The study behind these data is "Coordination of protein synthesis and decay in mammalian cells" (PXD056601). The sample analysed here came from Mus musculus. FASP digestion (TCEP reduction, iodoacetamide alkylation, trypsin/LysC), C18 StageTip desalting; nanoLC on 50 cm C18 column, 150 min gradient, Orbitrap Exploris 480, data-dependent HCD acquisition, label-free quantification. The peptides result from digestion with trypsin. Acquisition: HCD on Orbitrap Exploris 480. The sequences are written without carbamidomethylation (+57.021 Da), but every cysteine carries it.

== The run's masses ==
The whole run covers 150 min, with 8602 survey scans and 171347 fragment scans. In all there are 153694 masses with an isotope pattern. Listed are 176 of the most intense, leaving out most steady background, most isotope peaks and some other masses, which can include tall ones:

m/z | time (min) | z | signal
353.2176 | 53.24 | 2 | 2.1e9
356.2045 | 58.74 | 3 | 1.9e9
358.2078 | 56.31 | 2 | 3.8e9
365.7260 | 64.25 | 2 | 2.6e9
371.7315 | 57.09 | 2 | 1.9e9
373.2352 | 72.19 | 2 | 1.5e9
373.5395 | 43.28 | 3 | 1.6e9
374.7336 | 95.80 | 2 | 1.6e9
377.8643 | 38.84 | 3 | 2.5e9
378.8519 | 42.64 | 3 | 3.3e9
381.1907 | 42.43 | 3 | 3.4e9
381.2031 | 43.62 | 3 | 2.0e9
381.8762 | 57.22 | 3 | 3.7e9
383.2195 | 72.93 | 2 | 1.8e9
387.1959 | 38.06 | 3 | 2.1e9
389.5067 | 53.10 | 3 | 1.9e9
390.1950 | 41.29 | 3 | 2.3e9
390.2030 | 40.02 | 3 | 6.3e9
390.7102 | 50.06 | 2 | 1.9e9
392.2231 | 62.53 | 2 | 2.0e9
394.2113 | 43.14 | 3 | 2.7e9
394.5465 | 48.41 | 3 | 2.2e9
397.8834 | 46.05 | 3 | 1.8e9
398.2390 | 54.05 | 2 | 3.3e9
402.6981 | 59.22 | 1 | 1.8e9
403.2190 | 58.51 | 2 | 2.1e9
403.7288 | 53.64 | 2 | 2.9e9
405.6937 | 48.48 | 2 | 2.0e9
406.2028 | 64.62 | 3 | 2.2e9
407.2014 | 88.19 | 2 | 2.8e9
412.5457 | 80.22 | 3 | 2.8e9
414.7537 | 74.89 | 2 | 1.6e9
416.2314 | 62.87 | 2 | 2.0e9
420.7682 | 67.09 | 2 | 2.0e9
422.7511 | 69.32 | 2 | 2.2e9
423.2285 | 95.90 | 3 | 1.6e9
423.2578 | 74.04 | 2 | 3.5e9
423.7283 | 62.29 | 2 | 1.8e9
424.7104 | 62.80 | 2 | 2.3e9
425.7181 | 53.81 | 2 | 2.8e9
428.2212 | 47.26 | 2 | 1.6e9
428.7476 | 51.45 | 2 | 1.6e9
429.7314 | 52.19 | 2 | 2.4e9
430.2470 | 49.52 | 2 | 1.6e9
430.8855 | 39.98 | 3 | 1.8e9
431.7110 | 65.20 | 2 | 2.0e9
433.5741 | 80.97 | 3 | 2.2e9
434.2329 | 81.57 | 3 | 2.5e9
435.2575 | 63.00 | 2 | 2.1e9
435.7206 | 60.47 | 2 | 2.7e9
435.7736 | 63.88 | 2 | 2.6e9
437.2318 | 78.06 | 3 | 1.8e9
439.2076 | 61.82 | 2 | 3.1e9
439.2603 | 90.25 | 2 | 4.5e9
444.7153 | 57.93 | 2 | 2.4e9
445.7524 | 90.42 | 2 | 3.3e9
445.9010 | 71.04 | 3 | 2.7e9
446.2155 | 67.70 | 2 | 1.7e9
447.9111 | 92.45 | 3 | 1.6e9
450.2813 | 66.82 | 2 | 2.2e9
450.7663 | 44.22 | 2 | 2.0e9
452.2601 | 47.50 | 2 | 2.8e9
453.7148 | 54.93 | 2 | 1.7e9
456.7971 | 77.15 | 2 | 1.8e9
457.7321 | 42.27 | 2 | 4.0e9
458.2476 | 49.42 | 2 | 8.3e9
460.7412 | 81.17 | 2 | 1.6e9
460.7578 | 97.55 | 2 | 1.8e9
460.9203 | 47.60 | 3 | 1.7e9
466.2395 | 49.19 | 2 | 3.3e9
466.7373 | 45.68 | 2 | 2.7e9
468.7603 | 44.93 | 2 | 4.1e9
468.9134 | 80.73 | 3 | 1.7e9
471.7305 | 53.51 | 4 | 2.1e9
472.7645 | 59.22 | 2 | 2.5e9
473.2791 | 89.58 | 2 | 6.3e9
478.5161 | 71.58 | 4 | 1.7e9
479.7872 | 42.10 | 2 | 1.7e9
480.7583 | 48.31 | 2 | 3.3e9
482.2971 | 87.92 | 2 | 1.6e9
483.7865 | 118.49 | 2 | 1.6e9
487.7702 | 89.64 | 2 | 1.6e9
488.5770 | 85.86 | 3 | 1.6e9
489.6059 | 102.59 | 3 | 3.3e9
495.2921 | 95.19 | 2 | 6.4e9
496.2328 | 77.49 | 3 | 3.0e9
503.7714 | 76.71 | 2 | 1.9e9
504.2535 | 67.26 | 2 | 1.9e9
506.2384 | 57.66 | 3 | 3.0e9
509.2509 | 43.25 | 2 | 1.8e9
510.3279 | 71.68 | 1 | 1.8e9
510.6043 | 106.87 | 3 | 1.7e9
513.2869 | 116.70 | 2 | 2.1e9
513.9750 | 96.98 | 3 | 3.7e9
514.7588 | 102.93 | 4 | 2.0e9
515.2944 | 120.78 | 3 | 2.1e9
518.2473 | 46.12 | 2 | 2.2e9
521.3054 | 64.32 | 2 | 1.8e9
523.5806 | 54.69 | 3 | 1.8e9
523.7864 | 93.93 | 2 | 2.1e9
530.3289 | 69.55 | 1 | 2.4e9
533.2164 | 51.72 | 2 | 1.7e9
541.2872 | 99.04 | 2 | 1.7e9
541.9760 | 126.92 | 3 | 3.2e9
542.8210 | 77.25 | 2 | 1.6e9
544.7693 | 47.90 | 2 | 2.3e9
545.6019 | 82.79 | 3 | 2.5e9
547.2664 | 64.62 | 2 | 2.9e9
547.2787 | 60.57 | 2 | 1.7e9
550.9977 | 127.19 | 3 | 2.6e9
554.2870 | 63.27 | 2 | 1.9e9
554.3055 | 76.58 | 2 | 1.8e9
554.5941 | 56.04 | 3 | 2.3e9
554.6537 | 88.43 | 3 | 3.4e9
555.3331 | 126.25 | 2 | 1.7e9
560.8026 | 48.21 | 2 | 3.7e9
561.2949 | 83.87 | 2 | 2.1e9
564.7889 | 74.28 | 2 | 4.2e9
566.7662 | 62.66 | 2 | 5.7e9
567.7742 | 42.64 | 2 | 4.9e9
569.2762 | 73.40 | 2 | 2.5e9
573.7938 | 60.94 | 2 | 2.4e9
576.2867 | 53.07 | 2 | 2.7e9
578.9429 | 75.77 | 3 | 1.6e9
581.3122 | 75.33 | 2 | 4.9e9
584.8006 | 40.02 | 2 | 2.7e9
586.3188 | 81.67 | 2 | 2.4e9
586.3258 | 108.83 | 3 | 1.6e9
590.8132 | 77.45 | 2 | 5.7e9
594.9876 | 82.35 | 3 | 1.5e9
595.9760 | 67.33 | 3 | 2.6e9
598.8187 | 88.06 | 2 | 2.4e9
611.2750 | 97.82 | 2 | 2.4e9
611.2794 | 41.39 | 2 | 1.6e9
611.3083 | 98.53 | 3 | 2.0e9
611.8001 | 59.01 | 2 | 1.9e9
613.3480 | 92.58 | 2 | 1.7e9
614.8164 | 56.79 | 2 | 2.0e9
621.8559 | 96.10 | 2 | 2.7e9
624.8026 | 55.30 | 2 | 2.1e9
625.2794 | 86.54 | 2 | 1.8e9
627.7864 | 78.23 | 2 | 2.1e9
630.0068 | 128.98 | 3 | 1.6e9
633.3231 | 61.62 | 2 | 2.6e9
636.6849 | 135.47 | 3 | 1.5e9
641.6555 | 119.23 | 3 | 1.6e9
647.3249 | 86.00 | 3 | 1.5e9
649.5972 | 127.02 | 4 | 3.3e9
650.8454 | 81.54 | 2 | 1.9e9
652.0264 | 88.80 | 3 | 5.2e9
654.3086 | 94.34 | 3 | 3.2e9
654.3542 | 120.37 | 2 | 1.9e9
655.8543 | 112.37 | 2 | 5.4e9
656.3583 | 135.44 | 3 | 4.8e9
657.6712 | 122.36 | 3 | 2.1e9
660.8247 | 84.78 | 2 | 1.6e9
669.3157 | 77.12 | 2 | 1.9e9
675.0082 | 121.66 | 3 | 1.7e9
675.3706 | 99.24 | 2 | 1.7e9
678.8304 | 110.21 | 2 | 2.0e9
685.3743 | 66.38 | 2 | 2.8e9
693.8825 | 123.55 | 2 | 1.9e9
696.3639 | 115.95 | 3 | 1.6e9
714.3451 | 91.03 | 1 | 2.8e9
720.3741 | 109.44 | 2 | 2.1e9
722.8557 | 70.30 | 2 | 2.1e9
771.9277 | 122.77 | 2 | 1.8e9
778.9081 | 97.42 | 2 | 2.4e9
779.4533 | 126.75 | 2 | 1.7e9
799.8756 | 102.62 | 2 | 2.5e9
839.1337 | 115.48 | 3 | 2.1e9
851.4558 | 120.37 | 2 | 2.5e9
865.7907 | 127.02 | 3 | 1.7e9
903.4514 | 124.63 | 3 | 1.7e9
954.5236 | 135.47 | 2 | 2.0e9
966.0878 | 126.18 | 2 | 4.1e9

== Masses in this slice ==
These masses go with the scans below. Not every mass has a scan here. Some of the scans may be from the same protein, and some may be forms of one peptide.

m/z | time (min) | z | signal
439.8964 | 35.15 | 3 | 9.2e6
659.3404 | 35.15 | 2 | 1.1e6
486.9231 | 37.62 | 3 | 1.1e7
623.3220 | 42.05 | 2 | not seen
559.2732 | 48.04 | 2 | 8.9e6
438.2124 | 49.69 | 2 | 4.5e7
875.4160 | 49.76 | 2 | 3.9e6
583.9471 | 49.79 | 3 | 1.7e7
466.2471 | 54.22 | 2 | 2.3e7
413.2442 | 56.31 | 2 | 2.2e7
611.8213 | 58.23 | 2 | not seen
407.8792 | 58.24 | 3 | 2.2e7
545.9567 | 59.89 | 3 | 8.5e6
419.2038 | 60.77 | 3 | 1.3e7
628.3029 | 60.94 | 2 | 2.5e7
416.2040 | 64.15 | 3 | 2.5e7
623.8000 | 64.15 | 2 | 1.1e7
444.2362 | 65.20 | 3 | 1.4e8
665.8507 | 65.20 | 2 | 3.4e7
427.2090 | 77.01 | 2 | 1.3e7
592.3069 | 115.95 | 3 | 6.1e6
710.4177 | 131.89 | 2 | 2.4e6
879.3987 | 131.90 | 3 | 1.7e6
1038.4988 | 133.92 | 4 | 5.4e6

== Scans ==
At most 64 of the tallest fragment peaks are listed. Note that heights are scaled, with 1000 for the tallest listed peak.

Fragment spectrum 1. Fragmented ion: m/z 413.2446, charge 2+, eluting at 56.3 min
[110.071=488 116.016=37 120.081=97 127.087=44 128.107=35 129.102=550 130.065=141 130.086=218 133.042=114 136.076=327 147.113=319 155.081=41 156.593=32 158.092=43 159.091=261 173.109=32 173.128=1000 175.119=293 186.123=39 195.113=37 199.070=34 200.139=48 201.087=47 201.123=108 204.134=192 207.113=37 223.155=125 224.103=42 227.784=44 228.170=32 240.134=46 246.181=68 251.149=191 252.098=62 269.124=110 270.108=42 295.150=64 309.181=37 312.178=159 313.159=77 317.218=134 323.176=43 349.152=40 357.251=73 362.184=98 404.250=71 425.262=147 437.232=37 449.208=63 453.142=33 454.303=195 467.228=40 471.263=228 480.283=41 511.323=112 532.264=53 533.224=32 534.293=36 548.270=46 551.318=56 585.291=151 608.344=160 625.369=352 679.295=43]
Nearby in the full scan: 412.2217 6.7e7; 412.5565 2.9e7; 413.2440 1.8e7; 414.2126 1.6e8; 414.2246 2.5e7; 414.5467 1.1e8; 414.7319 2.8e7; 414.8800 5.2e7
Peak assignments: 129.102 is y1-H2O, 130.086 is y1-NH3, 147.113 is y1, 173.128 is a2, 201.123 is b2, 269.124 is internal-NGP, 357.251 is y3, 454.303 is y4, 511.323 is y5, 608.344 is y6-NH3, 625.369 is y6
Leading candidate: SLNGPPLK (99%)
From: Tyrosine-protein kinase BAZ1B (Baz1b, Q9Z277)

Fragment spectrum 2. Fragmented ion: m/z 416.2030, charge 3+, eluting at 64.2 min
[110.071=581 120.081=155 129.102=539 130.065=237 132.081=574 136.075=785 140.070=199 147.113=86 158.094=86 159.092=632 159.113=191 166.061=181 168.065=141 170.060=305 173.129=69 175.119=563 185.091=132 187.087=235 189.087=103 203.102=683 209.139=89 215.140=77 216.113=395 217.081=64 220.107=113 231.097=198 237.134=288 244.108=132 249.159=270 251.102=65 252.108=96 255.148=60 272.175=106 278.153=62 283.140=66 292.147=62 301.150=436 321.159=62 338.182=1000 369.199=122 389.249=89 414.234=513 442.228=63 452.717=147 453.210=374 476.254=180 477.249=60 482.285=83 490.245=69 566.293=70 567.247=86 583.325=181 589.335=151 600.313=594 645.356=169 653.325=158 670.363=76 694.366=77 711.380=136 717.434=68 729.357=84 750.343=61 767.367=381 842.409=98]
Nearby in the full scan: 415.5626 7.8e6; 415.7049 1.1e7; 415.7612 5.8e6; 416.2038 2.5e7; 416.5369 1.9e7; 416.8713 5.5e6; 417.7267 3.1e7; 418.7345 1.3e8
Peak assignments: 110.071 is immonium H, 136.075 is immonium Y, 158.094 is y1-NH3, 159.092 is immonium W, 175.119 is y1, 216.113 is a2, 244.108 is b2, 321.159 is y2-NH3, 338.182 is y2, 452.717 is y7++, 453.210 is y3, 566.293 is y4, 653.325 is y5, 750.343 is y6-NH3, 767.367 is y6
Leading candidate: GWVHNSIDYR (99%)
From: Tyrosine-protein kinase BAZ1B (Baz1b, Q9Z277)

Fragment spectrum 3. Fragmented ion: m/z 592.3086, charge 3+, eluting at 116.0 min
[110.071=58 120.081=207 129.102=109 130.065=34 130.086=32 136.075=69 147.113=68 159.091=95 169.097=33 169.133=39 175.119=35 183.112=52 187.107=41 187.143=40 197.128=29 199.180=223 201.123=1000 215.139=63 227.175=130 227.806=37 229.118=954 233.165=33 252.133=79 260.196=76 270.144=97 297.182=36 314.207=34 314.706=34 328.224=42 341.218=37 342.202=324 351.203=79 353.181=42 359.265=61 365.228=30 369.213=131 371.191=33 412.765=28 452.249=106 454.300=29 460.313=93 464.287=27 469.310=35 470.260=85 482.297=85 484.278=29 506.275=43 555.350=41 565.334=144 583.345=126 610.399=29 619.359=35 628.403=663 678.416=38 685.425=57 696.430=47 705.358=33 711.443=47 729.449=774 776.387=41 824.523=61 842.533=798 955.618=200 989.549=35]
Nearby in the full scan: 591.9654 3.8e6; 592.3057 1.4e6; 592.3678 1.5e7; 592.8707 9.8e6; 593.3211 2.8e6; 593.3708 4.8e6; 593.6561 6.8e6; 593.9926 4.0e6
Peak assignments: 159.091 is immonium W, 175.119 is y1, 201.123 is a2, 229.118 is b2, 353.181 is internal-EIQ-H2O, 371.191 is internal-EIQ, 484.278 is internal-EIQI, 506.275 is y4, 619.359 is y5, 989.549 is y8
Leading candidate: LDQDWKEIQILMSR (90%)
From: Nucleolar protein 14 (Nop14, Q8R3N1)
Another precursor seems to contribute: DLIITPATVLK/2 at m/z 592.37, with 147.113 is y1, 260.196 is y2, 342.202 is b3, 359.265 is y3, 460.313 is y4, 628.403 is y6, 729.449 is y7, 842.533 is y8, 955.618 is y9

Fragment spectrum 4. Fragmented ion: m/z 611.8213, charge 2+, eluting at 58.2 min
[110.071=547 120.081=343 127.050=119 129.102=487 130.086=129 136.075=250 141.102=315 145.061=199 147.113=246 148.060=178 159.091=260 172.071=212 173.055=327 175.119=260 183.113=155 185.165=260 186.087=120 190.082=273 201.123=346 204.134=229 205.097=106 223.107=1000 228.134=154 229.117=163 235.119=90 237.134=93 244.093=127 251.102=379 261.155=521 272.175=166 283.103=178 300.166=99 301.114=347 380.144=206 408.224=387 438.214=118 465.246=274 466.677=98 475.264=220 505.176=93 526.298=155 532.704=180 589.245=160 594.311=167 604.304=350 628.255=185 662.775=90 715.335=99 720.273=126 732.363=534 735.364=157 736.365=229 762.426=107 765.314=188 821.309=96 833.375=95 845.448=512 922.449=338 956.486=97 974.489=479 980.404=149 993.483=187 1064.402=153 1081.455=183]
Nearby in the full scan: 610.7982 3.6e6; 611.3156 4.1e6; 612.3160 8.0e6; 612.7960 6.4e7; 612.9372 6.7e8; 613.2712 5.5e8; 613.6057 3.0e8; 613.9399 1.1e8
Peak assignments: 110.071 is immonium H, 129.102 is y1-H2O, 130.086 is y1-NH3, 147.113 is y1, 159.091 is immonium W, 272.175 is a2, 300.166 is b2, 526.298 is y4, 762.426 is y6, 833.375 is b6, 922.449 is y7
Leading candidate: LWCHVHLEK with an M+1 precursor (60%)
From: Tyrosine-protein kinase BAZ1B (Baz1b, Q9Z277), if the peptide is right

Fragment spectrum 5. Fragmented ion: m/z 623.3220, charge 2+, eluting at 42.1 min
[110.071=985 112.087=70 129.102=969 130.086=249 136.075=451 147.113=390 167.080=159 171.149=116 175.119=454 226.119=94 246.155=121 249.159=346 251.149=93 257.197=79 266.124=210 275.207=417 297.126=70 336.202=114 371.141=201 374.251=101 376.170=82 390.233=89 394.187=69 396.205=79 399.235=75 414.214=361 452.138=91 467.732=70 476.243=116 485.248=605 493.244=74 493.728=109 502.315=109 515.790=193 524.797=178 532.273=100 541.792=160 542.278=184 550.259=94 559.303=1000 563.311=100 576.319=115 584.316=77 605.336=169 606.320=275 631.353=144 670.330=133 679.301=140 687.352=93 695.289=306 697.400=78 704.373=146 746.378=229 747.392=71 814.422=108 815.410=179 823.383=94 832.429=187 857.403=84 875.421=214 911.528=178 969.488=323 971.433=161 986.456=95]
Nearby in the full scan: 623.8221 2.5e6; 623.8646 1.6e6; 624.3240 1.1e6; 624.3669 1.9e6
Peak assignments: 110.071 is immonium H, 129.102 is y1-H2O, 130.086 is y1-NH3, 136.075 is immonium Y, 147.113 is y1, 249.159 is a2, 251.149 is internal-LH, 257.197 is y2-H2O, 266.124 is internal-HQ, 275.207 is y2, 390.233 is y3, 396.205 is b3-H2O, 414.214 is b3, 476.243 is y7-H2O++, 485.248 is y7++, 541.792 is y8++, 542.278 is b4, 576.319 is y4, 670.330 is b5, 687.352 is y5-NH3, 704.373 is y5, 814.422 is y6-H2O, 815.410 is y6-NH3, 832.429 is y6, 969.488 is y7, 971.433 is b7
Leading candidate: YLHQQWDKK (99%)
From: DET1- and DDB1-associated protein 1 (Dda1, Q9D9Z5)
Another precursor seems to contribute: VVHTILHQTAK/2 at m/z 623.87, with 336.202 is b3, 584.316 is y5, 697.400 is y6, 911.528 is y8

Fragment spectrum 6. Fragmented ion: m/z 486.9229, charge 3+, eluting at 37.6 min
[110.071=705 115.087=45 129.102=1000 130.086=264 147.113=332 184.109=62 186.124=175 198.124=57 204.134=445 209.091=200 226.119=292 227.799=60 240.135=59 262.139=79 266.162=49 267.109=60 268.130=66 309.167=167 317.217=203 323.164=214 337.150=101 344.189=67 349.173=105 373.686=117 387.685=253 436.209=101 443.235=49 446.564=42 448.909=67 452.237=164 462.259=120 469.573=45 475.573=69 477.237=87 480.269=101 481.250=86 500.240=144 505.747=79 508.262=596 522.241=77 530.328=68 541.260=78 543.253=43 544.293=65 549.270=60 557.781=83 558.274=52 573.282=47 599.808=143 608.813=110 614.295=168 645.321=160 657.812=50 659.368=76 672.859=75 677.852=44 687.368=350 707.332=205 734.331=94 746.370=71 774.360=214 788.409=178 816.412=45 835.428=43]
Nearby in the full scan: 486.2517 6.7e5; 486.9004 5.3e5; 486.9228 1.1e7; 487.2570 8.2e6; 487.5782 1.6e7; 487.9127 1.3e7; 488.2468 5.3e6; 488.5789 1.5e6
Peak assignments: 129.102 is y1-H2O, 130.086 is y1-NH3, 147.113 is y1, 186.124 is y2-H2O, 204.134 is y2, 226.119 is b2-NH3, 317.217 is y3, 344.189 is a3, 448.909 is y12+++, 481.250 is precursor-NH3+++, 522.241 is b9++, 530.328 is y5, 543.253 is b5, 544.293 is y10++, 599.808 is y11-H2O++, 608.813 is y11++, 659.368 is y6, 672.859 is y12++, 788.409 is y7
Leading candidate: NKENGKEENVLGK (99%)
From: Tyrosine-protein kinase BAZ1B (Baz1b, Q9Z277)

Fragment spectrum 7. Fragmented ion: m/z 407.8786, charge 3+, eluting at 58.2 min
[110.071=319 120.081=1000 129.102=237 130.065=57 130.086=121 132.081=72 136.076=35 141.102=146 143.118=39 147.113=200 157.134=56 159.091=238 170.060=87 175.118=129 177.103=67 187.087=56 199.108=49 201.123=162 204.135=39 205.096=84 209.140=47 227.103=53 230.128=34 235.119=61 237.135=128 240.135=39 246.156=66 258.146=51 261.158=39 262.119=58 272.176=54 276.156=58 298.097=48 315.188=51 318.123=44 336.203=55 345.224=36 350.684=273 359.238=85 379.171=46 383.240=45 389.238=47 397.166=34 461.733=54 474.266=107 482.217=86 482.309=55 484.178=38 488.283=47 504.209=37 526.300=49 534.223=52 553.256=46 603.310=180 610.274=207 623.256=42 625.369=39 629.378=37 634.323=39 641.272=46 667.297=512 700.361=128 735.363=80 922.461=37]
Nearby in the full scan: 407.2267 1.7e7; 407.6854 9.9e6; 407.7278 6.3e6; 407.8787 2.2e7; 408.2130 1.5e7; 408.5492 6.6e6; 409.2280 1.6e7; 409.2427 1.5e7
Peak assignments: 110.071 is immonium H, 129.102 is y1-H2O, 130.086 is y1-NH3, 147.113 is y1, 159.091 is immonium W, 258.146 is y2-H2O, 272.176 is a2, 276.156 is y2, 389.238 is y3, 461.733 is y7++, 526.300 is y4, 625.369 is y5, 922.461 is y7
Leading candidate: LWCHVHLEK (98%)
From: Tyrosine-protein kinase BAZ1B (Baz1b, Q9Z277)
Another precursor seems to contribute: FGGAFCR/2 at m/z 407.69, with 175.118 is y1, 205.096 is b2, 262.119 is b3, 482.217 is y3, 553.256 is y4, 667.297 is y6

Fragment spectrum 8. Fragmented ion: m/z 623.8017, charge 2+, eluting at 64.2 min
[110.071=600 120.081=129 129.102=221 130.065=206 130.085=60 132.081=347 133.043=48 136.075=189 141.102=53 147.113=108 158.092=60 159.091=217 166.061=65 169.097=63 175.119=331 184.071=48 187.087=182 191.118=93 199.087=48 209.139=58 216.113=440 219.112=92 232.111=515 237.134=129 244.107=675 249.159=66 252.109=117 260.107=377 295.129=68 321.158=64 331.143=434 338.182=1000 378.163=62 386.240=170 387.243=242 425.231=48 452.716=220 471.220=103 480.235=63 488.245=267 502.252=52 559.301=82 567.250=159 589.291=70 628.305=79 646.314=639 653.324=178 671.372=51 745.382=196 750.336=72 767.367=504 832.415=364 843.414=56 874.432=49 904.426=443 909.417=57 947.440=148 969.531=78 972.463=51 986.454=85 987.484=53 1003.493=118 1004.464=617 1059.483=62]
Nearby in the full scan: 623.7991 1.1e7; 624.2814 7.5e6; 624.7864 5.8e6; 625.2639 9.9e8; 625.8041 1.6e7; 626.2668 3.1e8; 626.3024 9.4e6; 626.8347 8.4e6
Same neutral mass as scan 2, in a different charge state and at about the same time. Recurring here: scan 2's b2, y1, y2, y5, y6 and y7++.
Peak assignments: 110.071 is immonium H, 136.075 is immonium Y, 158.092 is y1-NH3, 159.091 is immonium W, 175.119 is y1, 209.139 is internal-VH-CO, 216.113 is a2, 237.134 is internal-VH, 244.107 is b2, 252.109 is internal-HN, 321.158 is y2-NH3, 338.182 is y2, 452.716 is y7++, 480.235 is b4, 502.252 is y8++, 653.324 is y5, 750.336 is y6-NH3, 767.367 is y6, 904.426 is y7, 909.417 is b8, 1003.493 is y8
Leading candidate: GWVHNSIDYR (99%)
From: Tyrosine-protein kinase BAZ1B (Baz1b, Q9Z277)
Another precursor seems to contribute: GWGDSVGTPSER/2 at m/z 624.28, with 488.245 is y4, 589.291 is y5, 646.314 is y6, 745.382 is y7, 832.415 is y8, 947.440 is y9, 1004.464 is y10

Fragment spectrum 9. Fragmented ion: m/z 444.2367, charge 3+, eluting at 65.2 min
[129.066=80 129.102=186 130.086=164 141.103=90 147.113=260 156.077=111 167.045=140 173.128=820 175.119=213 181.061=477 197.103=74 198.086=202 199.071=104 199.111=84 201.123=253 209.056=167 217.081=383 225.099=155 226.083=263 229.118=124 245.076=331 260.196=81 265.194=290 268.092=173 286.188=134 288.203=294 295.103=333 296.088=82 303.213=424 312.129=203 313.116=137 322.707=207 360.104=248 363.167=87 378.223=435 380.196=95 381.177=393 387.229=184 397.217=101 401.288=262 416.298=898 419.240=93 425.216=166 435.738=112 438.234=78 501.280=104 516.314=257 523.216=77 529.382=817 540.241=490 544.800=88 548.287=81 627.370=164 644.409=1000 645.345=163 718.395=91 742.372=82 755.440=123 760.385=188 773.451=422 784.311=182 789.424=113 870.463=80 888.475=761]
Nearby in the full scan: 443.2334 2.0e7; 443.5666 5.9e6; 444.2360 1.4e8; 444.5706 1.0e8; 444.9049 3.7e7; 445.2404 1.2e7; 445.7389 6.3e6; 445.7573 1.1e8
Peak assignments: 129.102 is y1-H2O, 130.086 is y1-NH3, 147.113 is y1, 173.128 is internal-SL-CO, 201.123 is internal-SL, 217.081 is internal-DE-CO, 225.099 is b2-H2O, 226.083 is b2-NH3, 229.118 is internal-LD, 245.076 is internal-DE, 265.194 is y4++, 286.188 is y2-NH3, 303.213 is y2, 312.129 is b3-H2O, 313.116 is b3-NH3, 322.707 is y5++, 360.104 is internal-DED, 378.223 is y6-H2O++, 387.229 is y6++, 416.298 is y3, 425.216 is b4-H2O, 435.738 is y7-H2O++, 438.234 is precursor-H2O+++, 501.280 is y8++, 529.382 is y4, 540.241 is b5-H2O, 544.800 is y9++, 644.409 is y5, 755.440 is y6-H2O, 773.451 is y6, 784.311 is b7-H2O, 870.463 is y7-H2O, 888.475 is y7
Leading candidate: QNSLDEDLIRK (99%)
From: Ubiquitin-like modifier-activating enzyme 1 (Uba1, Q02053)

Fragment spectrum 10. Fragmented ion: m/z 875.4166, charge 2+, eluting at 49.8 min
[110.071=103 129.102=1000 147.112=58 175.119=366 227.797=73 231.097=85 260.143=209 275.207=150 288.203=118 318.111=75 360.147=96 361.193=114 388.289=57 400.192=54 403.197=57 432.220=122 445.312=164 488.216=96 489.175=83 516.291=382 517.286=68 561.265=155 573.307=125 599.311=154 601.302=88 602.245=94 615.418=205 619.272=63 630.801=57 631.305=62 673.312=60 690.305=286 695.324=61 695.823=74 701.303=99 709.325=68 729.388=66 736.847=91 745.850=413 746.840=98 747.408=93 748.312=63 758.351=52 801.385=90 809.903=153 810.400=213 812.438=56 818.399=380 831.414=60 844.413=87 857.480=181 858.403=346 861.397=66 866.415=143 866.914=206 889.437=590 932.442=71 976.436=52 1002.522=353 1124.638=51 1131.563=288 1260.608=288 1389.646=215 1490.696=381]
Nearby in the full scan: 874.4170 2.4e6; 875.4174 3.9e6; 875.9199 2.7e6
Peak assignments: 175.119 is y1, 231.097 is internal-TE, 260.143 is b2, 361.193 is b3, 432.220 is y3, 561.265 is y4, 602.245 is b5-NH3, 619.272 is b5, 630.801 is y10++, 631.305 is y10++ isotope, 690.305 is y5, 695.324 is y11++, 695.823 is y11++ isotope, 736.847 is y12-H2O++, 745.850 is y12++, 748.312 is b6, 809.903 is y13++, 810.400 is y13++ isotope, 818.399 is y6, 861.397 is b7, 866.415 is precursor-H2O++, 866.914 is precursor-NH3++, 889.437 is y7, 932.442 is b8, 1002.522 is y8, 1131.563 is y9, 1260.608 is y10, 1389.646 is y11, 1490.696 is y12
Leading candidate: MKTEEELAKEEQER (99%)
From: Nucleolar protein 14 (Nop14, Q8R3N1)

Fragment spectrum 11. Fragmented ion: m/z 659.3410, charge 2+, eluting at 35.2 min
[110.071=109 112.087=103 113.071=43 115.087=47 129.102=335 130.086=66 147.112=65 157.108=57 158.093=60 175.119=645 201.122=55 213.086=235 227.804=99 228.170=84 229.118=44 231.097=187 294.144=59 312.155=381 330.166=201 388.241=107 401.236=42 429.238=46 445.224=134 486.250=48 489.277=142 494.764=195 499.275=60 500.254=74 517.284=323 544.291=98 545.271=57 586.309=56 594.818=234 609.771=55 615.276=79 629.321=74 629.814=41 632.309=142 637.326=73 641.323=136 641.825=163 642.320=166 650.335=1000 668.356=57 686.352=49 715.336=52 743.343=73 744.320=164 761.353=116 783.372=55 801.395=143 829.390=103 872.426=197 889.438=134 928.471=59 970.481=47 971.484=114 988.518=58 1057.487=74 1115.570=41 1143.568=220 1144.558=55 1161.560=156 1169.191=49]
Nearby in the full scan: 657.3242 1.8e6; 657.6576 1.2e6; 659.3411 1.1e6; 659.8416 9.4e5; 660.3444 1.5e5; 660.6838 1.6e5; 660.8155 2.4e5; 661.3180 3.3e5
Peak assignments: 112.087 is immonium R-NH3, 157.108 is y1-H2O, 158.093 is y1-NH3, 175.119 is y1, 201.122 is internal-TV, 213.086 is b2-H2O, 228.170 is internal-VK, 231.097 is b2, 312.155 is b3-H2O, 330.166 is b3, 388.241 is y3, 401.236 is a4, 429.238 is b4, 445.224 is y7++, 486.250 is y8-NH3++, 494.764 is y8++, 499.275 is y4-H2O, 500.254 is y4-NH3, 517.284 is y4, 544.291 is y9++, 586.309 is y10-NH3++, 594.818 is y10++, 615.276 is y5-NH3, 632.309 is y5, 650.335 is precursor-H2O++, 668.356 is b6-H2O, 743.343 is y6-H2O, 744.320 is y6-NH3, 761.353 is y6, 801.395 is b7, 872.426 is y7-NH3, 889.438 is y7, 971.484 is y8-NH3, 988.518 is y8, 1115.570 is a10, 1143.568 is b10
Leading candidate: ETVVKEDEGRR (99%)
From: Tyrosine-protein kinase BAZ1B (Baz1b, Q9Z277)

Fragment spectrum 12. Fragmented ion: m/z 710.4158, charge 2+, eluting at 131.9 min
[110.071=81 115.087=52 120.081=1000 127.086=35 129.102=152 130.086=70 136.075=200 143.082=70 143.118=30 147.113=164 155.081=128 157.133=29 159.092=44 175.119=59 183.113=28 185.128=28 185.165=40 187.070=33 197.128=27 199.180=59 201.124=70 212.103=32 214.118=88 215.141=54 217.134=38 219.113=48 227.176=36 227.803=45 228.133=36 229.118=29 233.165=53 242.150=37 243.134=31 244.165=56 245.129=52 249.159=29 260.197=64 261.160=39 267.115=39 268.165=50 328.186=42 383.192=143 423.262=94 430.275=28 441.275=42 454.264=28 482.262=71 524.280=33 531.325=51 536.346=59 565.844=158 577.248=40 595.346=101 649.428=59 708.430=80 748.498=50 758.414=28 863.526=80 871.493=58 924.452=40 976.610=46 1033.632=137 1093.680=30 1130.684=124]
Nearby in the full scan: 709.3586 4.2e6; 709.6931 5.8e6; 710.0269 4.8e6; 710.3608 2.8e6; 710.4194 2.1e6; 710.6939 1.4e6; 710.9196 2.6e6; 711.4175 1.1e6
Peak assignments: 115.087 is a2, 120.081 is immonium F, 127.086 is internal-PG-CO, 129.102 is y1-H2O, 130.086 is y1-NH3, 136.075 is immonium Y, 143.082 is b2, 147.113 is y1, 155.081 is internal-PG, 199.180 is internal-LI-CO, 201.124 is internal-LD-CO, 217.134 is internal-FP-CO, 219.113 is internal-AF, 227.176 is internal-LI, 229.118 is internal-LD, 245.129 is internal-FP, 260.197 is y2, 268.165 is internal-PGL, 328.186 is internal-LDV, 383.192 is internal-PGLD, 423.262 is y3, 441.275 is internal-LDVL, 482.262 is internal-PGLDV, 536.346 is y4, 565.844 is y10++, 595.346 is internal-PGLDVL, 649.428 is y5, 748.498 is y6, 863.526 is y7, 976.610 is y8, 1033.632 is y9, 1130.684 is y10
Leading candidate: AAFPGLDVLIYLK (99%)
From: Nucleolar protein 14 (Nop14, Q8R3N1)

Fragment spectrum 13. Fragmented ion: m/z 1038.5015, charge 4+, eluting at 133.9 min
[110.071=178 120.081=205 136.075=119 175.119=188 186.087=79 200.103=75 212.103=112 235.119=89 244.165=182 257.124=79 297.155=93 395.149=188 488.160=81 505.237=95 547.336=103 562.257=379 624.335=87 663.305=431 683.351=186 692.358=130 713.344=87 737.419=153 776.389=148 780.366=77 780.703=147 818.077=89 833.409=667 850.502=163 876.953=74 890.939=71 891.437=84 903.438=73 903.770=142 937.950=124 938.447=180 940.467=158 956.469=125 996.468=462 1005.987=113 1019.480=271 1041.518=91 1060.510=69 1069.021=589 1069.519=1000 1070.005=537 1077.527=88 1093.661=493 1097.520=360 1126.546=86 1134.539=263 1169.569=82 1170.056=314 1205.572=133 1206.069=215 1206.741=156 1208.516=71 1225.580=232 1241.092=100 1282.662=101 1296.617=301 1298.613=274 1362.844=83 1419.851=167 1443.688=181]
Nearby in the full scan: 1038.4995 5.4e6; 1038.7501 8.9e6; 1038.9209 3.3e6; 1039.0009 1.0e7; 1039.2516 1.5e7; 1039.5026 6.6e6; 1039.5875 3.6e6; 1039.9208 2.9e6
Peak assignments: 110.071 is immonium H, 120.081 is immonium F, 136.075 is immonium Y, 175.119 is y1, 186.087 is internal-AN, 200.103 is internal-AQ, 235.119 is internal-PH, 257.124 is internal-AAN, 395.149 is b3, 505.237 is y4, 562.257 is y5, 663.305 is y6, 713.344 is y13-H2O++, 776.389 is y7, 780.366 is b20+++, 780.703 is b20+++ isotope, 833.409 is y8, 903.438 is b24+++, 903.770 is b24+++ isotope, 937.950 is b16++, 938.447 is b16++ isotope, 996.468 is y9, 1019.480 is b17++, 1060.510 is b18-NH3++, 1069.021 is b18++, 1069.519 is b18++ isotope, 1097.520 is y10, 1134.539 is b19++, 1170.056 is b20++, 1205.572 is b21++, 1206.069 is b21++ isotope, 1225.580 is y11, 1241.092 is b22++, 1296.617 is y12, 1443.688 is y13
Leading candidate: CPHPLTFDVNNTLHLDYVMAAANLFAQTYGLTGSQDR (99%)
From: Ubiquitin-like modifier-activating enzyme 1 (Uba1, Q02053)

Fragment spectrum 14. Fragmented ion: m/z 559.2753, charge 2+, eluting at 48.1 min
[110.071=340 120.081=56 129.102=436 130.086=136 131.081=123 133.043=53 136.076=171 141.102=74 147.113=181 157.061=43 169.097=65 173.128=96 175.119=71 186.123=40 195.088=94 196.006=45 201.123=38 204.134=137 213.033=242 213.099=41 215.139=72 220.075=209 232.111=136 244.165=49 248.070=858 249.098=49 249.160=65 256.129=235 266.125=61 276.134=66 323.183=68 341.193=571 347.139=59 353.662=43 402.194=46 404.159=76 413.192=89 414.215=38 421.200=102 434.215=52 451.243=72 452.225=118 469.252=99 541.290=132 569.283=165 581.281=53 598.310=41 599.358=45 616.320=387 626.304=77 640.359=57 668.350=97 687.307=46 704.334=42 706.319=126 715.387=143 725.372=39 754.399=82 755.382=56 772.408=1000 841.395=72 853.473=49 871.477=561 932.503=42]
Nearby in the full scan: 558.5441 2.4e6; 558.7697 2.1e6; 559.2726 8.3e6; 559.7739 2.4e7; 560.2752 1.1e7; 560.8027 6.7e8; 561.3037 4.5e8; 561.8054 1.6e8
Against scan 5, the neutral mass is about 128.09 Da lighter. Recurring here: that scan's b3 and y1. Moved by the same mass, divided by the ion's charge: scan 5's y6 to 704.334 (y5 here), y7 to 841.395 (y6 here), y7++ to 421.200 (y6++ here).
Peak assignments: 110.071 is immonium H, 129.102 is y1-H2O, 130.086 is y1-NH3, 136.076 is immonium Y, 147.113 is y1, 249.160 is a2, 414.215 is b3, 421.200 is y6++, 687.307 is y5-NH3, 704.334 is y5, 841.395 is y6
Leading candidate: YLHQQWDK (90%)
From: DET1- and DDB1-associated protein 1 (Dda1, Q9D9Z5)

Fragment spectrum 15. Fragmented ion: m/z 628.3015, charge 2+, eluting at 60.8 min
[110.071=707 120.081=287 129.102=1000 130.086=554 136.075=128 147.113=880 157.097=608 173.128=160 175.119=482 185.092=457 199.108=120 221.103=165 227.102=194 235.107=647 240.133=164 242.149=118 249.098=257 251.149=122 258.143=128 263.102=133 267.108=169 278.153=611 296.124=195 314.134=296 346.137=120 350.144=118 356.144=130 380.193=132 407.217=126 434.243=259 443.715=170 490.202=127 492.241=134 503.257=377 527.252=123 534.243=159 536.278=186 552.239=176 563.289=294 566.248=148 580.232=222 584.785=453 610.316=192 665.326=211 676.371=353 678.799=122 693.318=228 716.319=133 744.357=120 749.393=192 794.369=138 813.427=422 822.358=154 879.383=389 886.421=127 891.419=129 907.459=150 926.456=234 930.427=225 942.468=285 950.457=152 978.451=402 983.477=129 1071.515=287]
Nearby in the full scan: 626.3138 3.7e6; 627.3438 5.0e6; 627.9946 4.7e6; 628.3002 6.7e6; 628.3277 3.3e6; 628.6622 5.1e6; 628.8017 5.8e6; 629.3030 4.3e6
Peak assignments: 110.071 is immonium H, 129.102 is y1-H2O, 130.086 is y1-NH3, 147.113 is y1, 157.097 is a2, 185.092 is b2, 199.108 is internal-PE-CO, 227.102 is internal-PE, 249.098 is internal-EH-H2O, 251.149 is internal-HL, 267.108 is internal-EH, 278.153 is y2, 296.124 is b3-H2O, 314.134 is b3, 356.144 is internal-PEE, 380.193 is internal-EHL, 407.217 is y7++, 434.243 is y4, 527.252 is y9-H2O++, 552.239 is a5, 563.289 is y5, 580.232 is b5, 584.785 is y10++, 665.326 is a6, 676.371 is y6, 693.318 is b6, 794.369 is a7, 813.427 is y7, 822.358 is b7, 879.383 is b8, 942.468 is y8, 950.457 is a9, 978.451 is b9, 1071.515 is y9
Leading candidate: SPEEHLEGVMK (99%)
From: Tyrosine-protein kinase BAZ1B (Baz1b, Q9Z277)

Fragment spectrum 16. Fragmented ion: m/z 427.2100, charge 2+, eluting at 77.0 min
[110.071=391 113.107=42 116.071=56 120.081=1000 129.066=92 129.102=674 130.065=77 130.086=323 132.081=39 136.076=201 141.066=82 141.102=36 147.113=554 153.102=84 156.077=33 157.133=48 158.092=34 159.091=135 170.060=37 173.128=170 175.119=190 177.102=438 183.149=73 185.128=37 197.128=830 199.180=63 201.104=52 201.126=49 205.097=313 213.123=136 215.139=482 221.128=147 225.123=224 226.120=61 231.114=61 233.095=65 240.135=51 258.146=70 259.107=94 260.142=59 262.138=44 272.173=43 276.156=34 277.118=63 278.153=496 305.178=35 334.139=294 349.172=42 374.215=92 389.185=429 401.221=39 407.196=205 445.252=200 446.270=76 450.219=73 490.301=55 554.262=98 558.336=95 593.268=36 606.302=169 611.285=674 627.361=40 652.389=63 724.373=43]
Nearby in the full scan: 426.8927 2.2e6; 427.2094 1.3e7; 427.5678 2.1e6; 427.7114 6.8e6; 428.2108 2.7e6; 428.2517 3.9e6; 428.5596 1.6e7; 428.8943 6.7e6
Peak assignments: 120.081 is immonium F, 129.102 is y1-H2O, 130.086 is y1-NH3, 147.113 is y1, 177.102 is internal-GF-CO, 205.097 is internal-GF, 215.139 is a2, 225.123 is b2-H2O, 259.107 is internal-FE-H2O, 260.142 is y2-H2O, 277.118 is internal-FE, 278.153 is y2, 334.139 is internal-GFE, 389.185 is y3-H2O, 407.196 is y3, 554.262 is y4, 611.285 is y5, 724.373 is y6
Leading candidate: ELGFEMK (99%)
From: Nucleolar protein 14 (Nop14, Q8R3N1)

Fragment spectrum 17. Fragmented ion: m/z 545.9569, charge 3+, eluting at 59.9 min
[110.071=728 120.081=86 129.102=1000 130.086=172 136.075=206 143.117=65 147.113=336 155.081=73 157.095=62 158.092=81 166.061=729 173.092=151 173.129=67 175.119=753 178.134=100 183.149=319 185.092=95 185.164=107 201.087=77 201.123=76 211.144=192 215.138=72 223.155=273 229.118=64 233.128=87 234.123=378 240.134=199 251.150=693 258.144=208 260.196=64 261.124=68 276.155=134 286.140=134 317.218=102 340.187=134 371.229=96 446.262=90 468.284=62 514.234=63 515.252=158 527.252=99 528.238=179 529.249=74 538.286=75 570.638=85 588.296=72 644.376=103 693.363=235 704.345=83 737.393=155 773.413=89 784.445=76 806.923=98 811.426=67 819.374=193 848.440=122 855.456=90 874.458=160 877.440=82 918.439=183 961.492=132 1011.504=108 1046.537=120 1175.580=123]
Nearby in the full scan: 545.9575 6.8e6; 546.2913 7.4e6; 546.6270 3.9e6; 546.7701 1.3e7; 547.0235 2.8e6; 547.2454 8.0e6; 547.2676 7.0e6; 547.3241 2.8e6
Peak assignments: 110.071 is immonium H, 129.102 is y1-H2O, 130.086 is y1-NH3, 147.113 is y1, 223.155 is a2, 251.150 is b2, 258.144 is y2-H2O, 276.155 is y2, 340.187 is internal-PLE, 371.229 is internal-LEK, 446.262 is y4, 468.284 is internal-PLEK, 588.296 is y10++, 693.363 is y12++, 704.345 is y6, 819.374 is y7, 918.439 is y8, 1046.537 is y9, 1175.580 is y10
Leading candidate: IHPLEKVDEEAVEK (99%)
From: Tyrosine-protein kinase BAZ1B (Baz1b, Q9Z277)
Another precursor seems to contribute: MSTEEIVQR/2 at m/z 546.77, with 175.119 is y1, 644.376 is y5, 773.413 is y6, 874.458 is y7, 961.492 is y8

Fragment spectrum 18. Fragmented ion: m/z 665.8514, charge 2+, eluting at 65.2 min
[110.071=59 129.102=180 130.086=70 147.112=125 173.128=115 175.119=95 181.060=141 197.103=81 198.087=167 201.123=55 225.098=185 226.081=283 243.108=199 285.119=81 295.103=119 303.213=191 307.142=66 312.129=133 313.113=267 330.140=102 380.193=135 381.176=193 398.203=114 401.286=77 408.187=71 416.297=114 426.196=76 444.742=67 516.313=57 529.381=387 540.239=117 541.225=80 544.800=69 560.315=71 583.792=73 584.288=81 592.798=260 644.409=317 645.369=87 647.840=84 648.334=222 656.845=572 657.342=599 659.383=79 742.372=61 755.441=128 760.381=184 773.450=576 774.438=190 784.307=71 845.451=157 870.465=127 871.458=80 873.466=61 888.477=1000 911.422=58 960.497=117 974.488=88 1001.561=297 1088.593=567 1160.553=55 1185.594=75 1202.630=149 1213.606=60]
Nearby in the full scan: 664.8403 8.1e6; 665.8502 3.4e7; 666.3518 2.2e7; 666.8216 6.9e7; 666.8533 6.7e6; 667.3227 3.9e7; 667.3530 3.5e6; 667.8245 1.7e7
The same neutral mass as scan 9, at another charge and at about the same time. Recurring here: scan 9's y1, y2, y3, y4, y5, y6, y7 and y9++.
Peak assignments: 129.102 is y1-H2O, 130.086 is y1-NH3, 147.112 is y1, 173.128 is internal-SL-CO, 201.123 is internal-SL, 225.098 is b2-H2O, 226.081 is b2-NH3, 243.108 is b2, 303.213 is y2, 312.129 is b3-H2O, 313.113 is b3-NH3, 330.140 is b3, 416.297 is y3, 426.196 is b4-NH3, 444.742 is y7++, 529.381 is y4, 540.239 is b5-H2O, 541.225 is b5-NH3, 544.800 is y9++, 583.792 is b10-H2O++, 584.288 is b10-NH3++, 592.798 is b10++, 644.409 is y5, 656.845 is precursor-H2O++, 657.342 is precursor-NH3++, 755.441 is y6-H2O, 773.450 is y6, 784.307 is b7-H2O, 870.465 is y7-H2O, 871.458 is y7-NH3, 888.477 is y7, 1001.561 is y8, 1088.593 is y9, 1202.630 is y10
Leading candidate: QNSLDEDLIRK (99%)
From: Ubiquitin-like modifier-activating enzyme 1 (Uba1, Q02053)
Another precursor seems to contribute: ATDAEADVASLNR/2 at m/z 666.82, with 175.119 is y1, 560.315 is y5, 659.383 is y6, 845.451 is y8, 974.488 is y9, 1160.553 is y11

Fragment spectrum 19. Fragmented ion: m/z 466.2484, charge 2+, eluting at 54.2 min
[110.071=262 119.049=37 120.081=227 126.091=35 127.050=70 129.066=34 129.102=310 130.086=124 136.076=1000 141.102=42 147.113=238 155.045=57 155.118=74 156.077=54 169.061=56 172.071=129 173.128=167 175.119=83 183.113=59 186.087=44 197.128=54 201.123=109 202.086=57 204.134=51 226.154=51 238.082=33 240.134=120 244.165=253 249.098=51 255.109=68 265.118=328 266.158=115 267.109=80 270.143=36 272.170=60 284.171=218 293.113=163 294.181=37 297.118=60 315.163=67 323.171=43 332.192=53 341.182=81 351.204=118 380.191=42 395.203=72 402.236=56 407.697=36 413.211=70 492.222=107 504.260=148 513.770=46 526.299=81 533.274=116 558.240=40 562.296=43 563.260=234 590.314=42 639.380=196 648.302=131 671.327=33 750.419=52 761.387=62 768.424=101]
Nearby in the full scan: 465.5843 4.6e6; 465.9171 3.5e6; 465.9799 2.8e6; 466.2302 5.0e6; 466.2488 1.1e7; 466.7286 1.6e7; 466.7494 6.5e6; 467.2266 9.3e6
Peak assignments: 110.071 is immonium H, 129.102 is y1-H2O, 130.086 is y1-NH3, 136.076 is immonium Y, 147.113 is y1, 249.098 is internal-EH-H2O, 265.118 is a2, 267.109 is internal-EH, 284.171 is y2, 293.113 is b2, 380.191 is internal-LEH, 395.203 is y3-H2O, 413.211 is y3, 526.299 is y4, 639.380 is y5, 750.419 is y6-H2O, 768.424 is y6
Leading candidate: YELLEHK (99%)
From: Tyrosine-protein kinase BAZ1B (Baz1b, Q9Z277)
Another precursor seems to contribute: GNLDMSAPK/2 at m/z 466.73, with 172.071 is b2, 244.165 is y2, 402.236 is y4, 533.274 is y5, 648.302 is y6, 761.387 is y7

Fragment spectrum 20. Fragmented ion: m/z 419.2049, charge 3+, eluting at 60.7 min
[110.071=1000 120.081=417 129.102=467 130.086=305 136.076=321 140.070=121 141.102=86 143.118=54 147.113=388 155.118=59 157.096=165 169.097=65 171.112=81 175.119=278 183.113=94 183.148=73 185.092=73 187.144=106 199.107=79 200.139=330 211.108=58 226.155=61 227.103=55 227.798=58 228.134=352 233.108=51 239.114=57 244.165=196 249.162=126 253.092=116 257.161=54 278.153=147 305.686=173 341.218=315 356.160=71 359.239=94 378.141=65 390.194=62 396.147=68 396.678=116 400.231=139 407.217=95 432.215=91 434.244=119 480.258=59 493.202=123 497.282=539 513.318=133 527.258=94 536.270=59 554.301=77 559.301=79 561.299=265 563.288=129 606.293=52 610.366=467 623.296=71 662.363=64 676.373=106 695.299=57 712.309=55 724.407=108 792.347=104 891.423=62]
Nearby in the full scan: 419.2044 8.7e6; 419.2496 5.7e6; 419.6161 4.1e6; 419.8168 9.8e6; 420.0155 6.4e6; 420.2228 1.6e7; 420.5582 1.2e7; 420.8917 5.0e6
The same neutral mass as scan 15, in a different charge state and at about the same time. Shared peaks include that scan's b2, y1, y2, y4, y5, y6 and y7++.
Peak assignments: 110.071 is immonium H, 129.102 is y1-H2O, 130.086 is y1-NH3, 147.113 is y1, 157.096 is a2, 185.092 is b2, 278.153 is y2, 390.194 is y10+++, 407.217 is y7++, 434.244 is y4, 493.202 is internal-PEEH, 527.258 is y9-H2O++, 563.288 is y5, 606.293 is internal-PEEHL, 676.373 is y6
Leading candidate: SPEEHLEGVMK (99%)
From: Tyrosine-protein kinase BAZ1B (Baz1b, Q9Z277)

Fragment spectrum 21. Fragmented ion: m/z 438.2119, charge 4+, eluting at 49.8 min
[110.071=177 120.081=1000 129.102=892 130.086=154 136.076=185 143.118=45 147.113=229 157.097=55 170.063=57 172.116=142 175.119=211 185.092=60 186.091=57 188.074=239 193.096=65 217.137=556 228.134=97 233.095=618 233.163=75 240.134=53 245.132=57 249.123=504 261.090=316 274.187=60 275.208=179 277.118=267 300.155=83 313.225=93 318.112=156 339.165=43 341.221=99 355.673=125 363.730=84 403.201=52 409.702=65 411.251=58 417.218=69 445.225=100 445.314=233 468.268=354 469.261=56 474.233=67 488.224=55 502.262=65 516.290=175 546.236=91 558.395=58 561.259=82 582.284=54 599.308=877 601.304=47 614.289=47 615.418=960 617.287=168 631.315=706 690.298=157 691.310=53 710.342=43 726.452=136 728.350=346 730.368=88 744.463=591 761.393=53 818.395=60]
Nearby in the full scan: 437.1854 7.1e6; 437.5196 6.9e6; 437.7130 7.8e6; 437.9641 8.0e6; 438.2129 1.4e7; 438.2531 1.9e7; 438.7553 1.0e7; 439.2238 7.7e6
Same neutral mass as scan 10, at another charge and at about the same time. Shared peaks include scan 10's y1, y4, y5 and y6.
Peak assignments: 175.119 is y1, 409.702 is y6++, 445.225 is y7++, 561.259 is y4, 690.298 is y5, 818.395 is y6
Leading candidate: MKTEEELAKEEQER (90%)
From: Nucleolar protein 14 (Nop14, Q8R3N1)
Another precursor seems to contribute: MEGIGLKK/2 at m/z 438.25, with 147.113 is y1, 261.090 is b2, 275.208 is y2, 318.112 is b3, 445.314 is y4, 558.395 is y5, 615.418 is y6, 744.463 is y7

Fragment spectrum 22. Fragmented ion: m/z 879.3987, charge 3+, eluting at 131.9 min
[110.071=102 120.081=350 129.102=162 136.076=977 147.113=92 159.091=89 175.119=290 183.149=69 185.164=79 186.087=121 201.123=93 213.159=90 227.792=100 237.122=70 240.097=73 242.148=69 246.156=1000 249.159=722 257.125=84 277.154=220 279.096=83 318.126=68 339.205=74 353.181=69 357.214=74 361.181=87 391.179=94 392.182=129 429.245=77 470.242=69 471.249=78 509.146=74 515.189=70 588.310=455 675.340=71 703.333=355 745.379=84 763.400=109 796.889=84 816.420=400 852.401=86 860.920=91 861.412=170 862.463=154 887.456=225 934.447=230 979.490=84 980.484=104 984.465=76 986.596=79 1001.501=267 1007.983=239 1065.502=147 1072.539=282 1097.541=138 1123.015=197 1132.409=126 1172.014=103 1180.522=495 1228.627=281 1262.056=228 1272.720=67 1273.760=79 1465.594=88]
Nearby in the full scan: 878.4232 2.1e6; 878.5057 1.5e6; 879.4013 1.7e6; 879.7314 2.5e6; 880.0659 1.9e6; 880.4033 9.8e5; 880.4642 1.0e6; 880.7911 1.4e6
Peak assignments: 120.081 is immonium F, 136.076 is immonium Y, 175.119 is y1, 186.087 is internal-AN, 246.156 is y2, 249.159 is a2, 257.125 is internal-ANA, 277.154 is b2, 279.096 is internal-YD, 361.181 is y3, 392.182 is b3, 588.310 is y5, 703.333 is y6, 796.889 is y15++, 816.420 is y7, 852.401 is y16-NH3++, 860.920 is y16++, 887.456 is y8, 934.447 is y17++, 1001.501 is y9, 1007.983 is y18++, 1065.502 is y19++, 1072.539 is y10, 1123.015 is y20++, 1172.014 is y21-NH3++, 1180.522 is y21++, 1228.627 is y12, 1262.056 is y22++, 1465.594 is b12
Leading candidate: IYDDDFFQNLDGVANALDNIDAR and a sodium ion in place of a proton (+21.982 Da), position not fixed by the fragments (90%)
From: Ubiquitin-like modifier-activating enzyme 1 (Uba1, Q02053)

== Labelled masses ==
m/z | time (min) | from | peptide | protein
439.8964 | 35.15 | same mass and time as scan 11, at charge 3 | ETVVKEDEGRR | Baz1b
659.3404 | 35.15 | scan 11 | ETVVKEDEGRR | Baz1b
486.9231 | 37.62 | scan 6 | NKENGKEENVLGK | Baz1b
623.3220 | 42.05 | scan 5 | YLHQQWDKK | Dda1
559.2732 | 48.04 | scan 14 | YLHQQWDK | Dda1
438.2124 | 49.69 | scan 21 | MKTEEELAKEEQER | Nop14
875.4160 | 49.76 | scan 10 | MKTEEELAKEEQER | Nop14
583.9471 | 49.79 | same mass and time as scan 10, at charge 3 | MKTEEELAKEEQER | Nop14
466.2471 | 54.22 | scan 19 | YELLEHK | Baz1b
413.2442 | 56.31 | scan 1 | SLNGPPLK | Baz1b
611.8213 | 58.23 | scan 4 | LWCHVHLEK with an M+1 precursor (uncertain) | Baz1b, if the peptide is right
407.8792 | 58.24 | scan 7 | LWCHVHLEK | Baz1b
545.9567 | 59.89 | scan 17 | IHPLEKVDEEAVEK | Baz1b
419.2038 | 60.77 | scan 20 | SPEEHLEGVMK | Baz1b
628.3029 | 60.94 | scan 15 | SPEEHLEGVMK | Baz1b
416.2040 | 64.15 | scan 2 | GWVHNSIDYR | Baz1b
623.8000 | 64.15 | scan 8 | GWVHNSIDYR | Baz1b
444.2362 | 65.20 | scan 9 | QNSLDEDLIRK | Uba1
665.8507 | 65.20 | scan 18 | QNSLDEDLIRK | Uba1
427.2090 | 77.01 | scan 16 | ELGFEMK | Nop14
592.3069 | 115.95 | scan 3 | LDQDWKEIQILMSR | Nop14
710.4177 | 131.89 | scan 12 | AAFPGLDVLIYLK | Nop14
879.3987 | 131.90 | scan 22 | IYDDDFFQNLDGVANALDNIDAR plus a sodium ion in place of a proton (+21.982 Da), site not determined | Uba1
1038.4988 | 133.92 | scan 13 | CPHPLTFDVNNTLHLDYVMAAANLFAQTYGLTGSQDR | Uba1

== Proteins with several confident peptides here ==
- Scans 1, 2, 6, 7, 8, 11, 15, 17, 19 and 20: 8 peptides of Tyrosine-protein kinase BAZ1B (Baz1b, Q9Z277). These scans cover residues 137-150, 177-187, 336-352, 361-371, 527-533, 806-818 and 928-937 of its 1479 residues. Scan 4 may belong here too.
- Scans 3, 10, 12, 16 and 21: 4 peptides of Nucleolar protein 14 (Nop14, Q8R3N1). These scans cover residues 219-232, 257-263, 270-283 and 541-553 of its 860 residues.
- Scans 5 and 14: 2 peptides of DET1- and DDB1-associated protein 1 (Dda1, Q9D9Z5). These scans cover residues 58-66 of its 102 residues.
- Scans 9, 13, 18 and 22: 3 peptides of Ubiquitin-like modifier-activating enzyme 1 (Uba1, Q02053). These scans cover residues 375-385, 559-581 and 748-784 of its 1058 residues.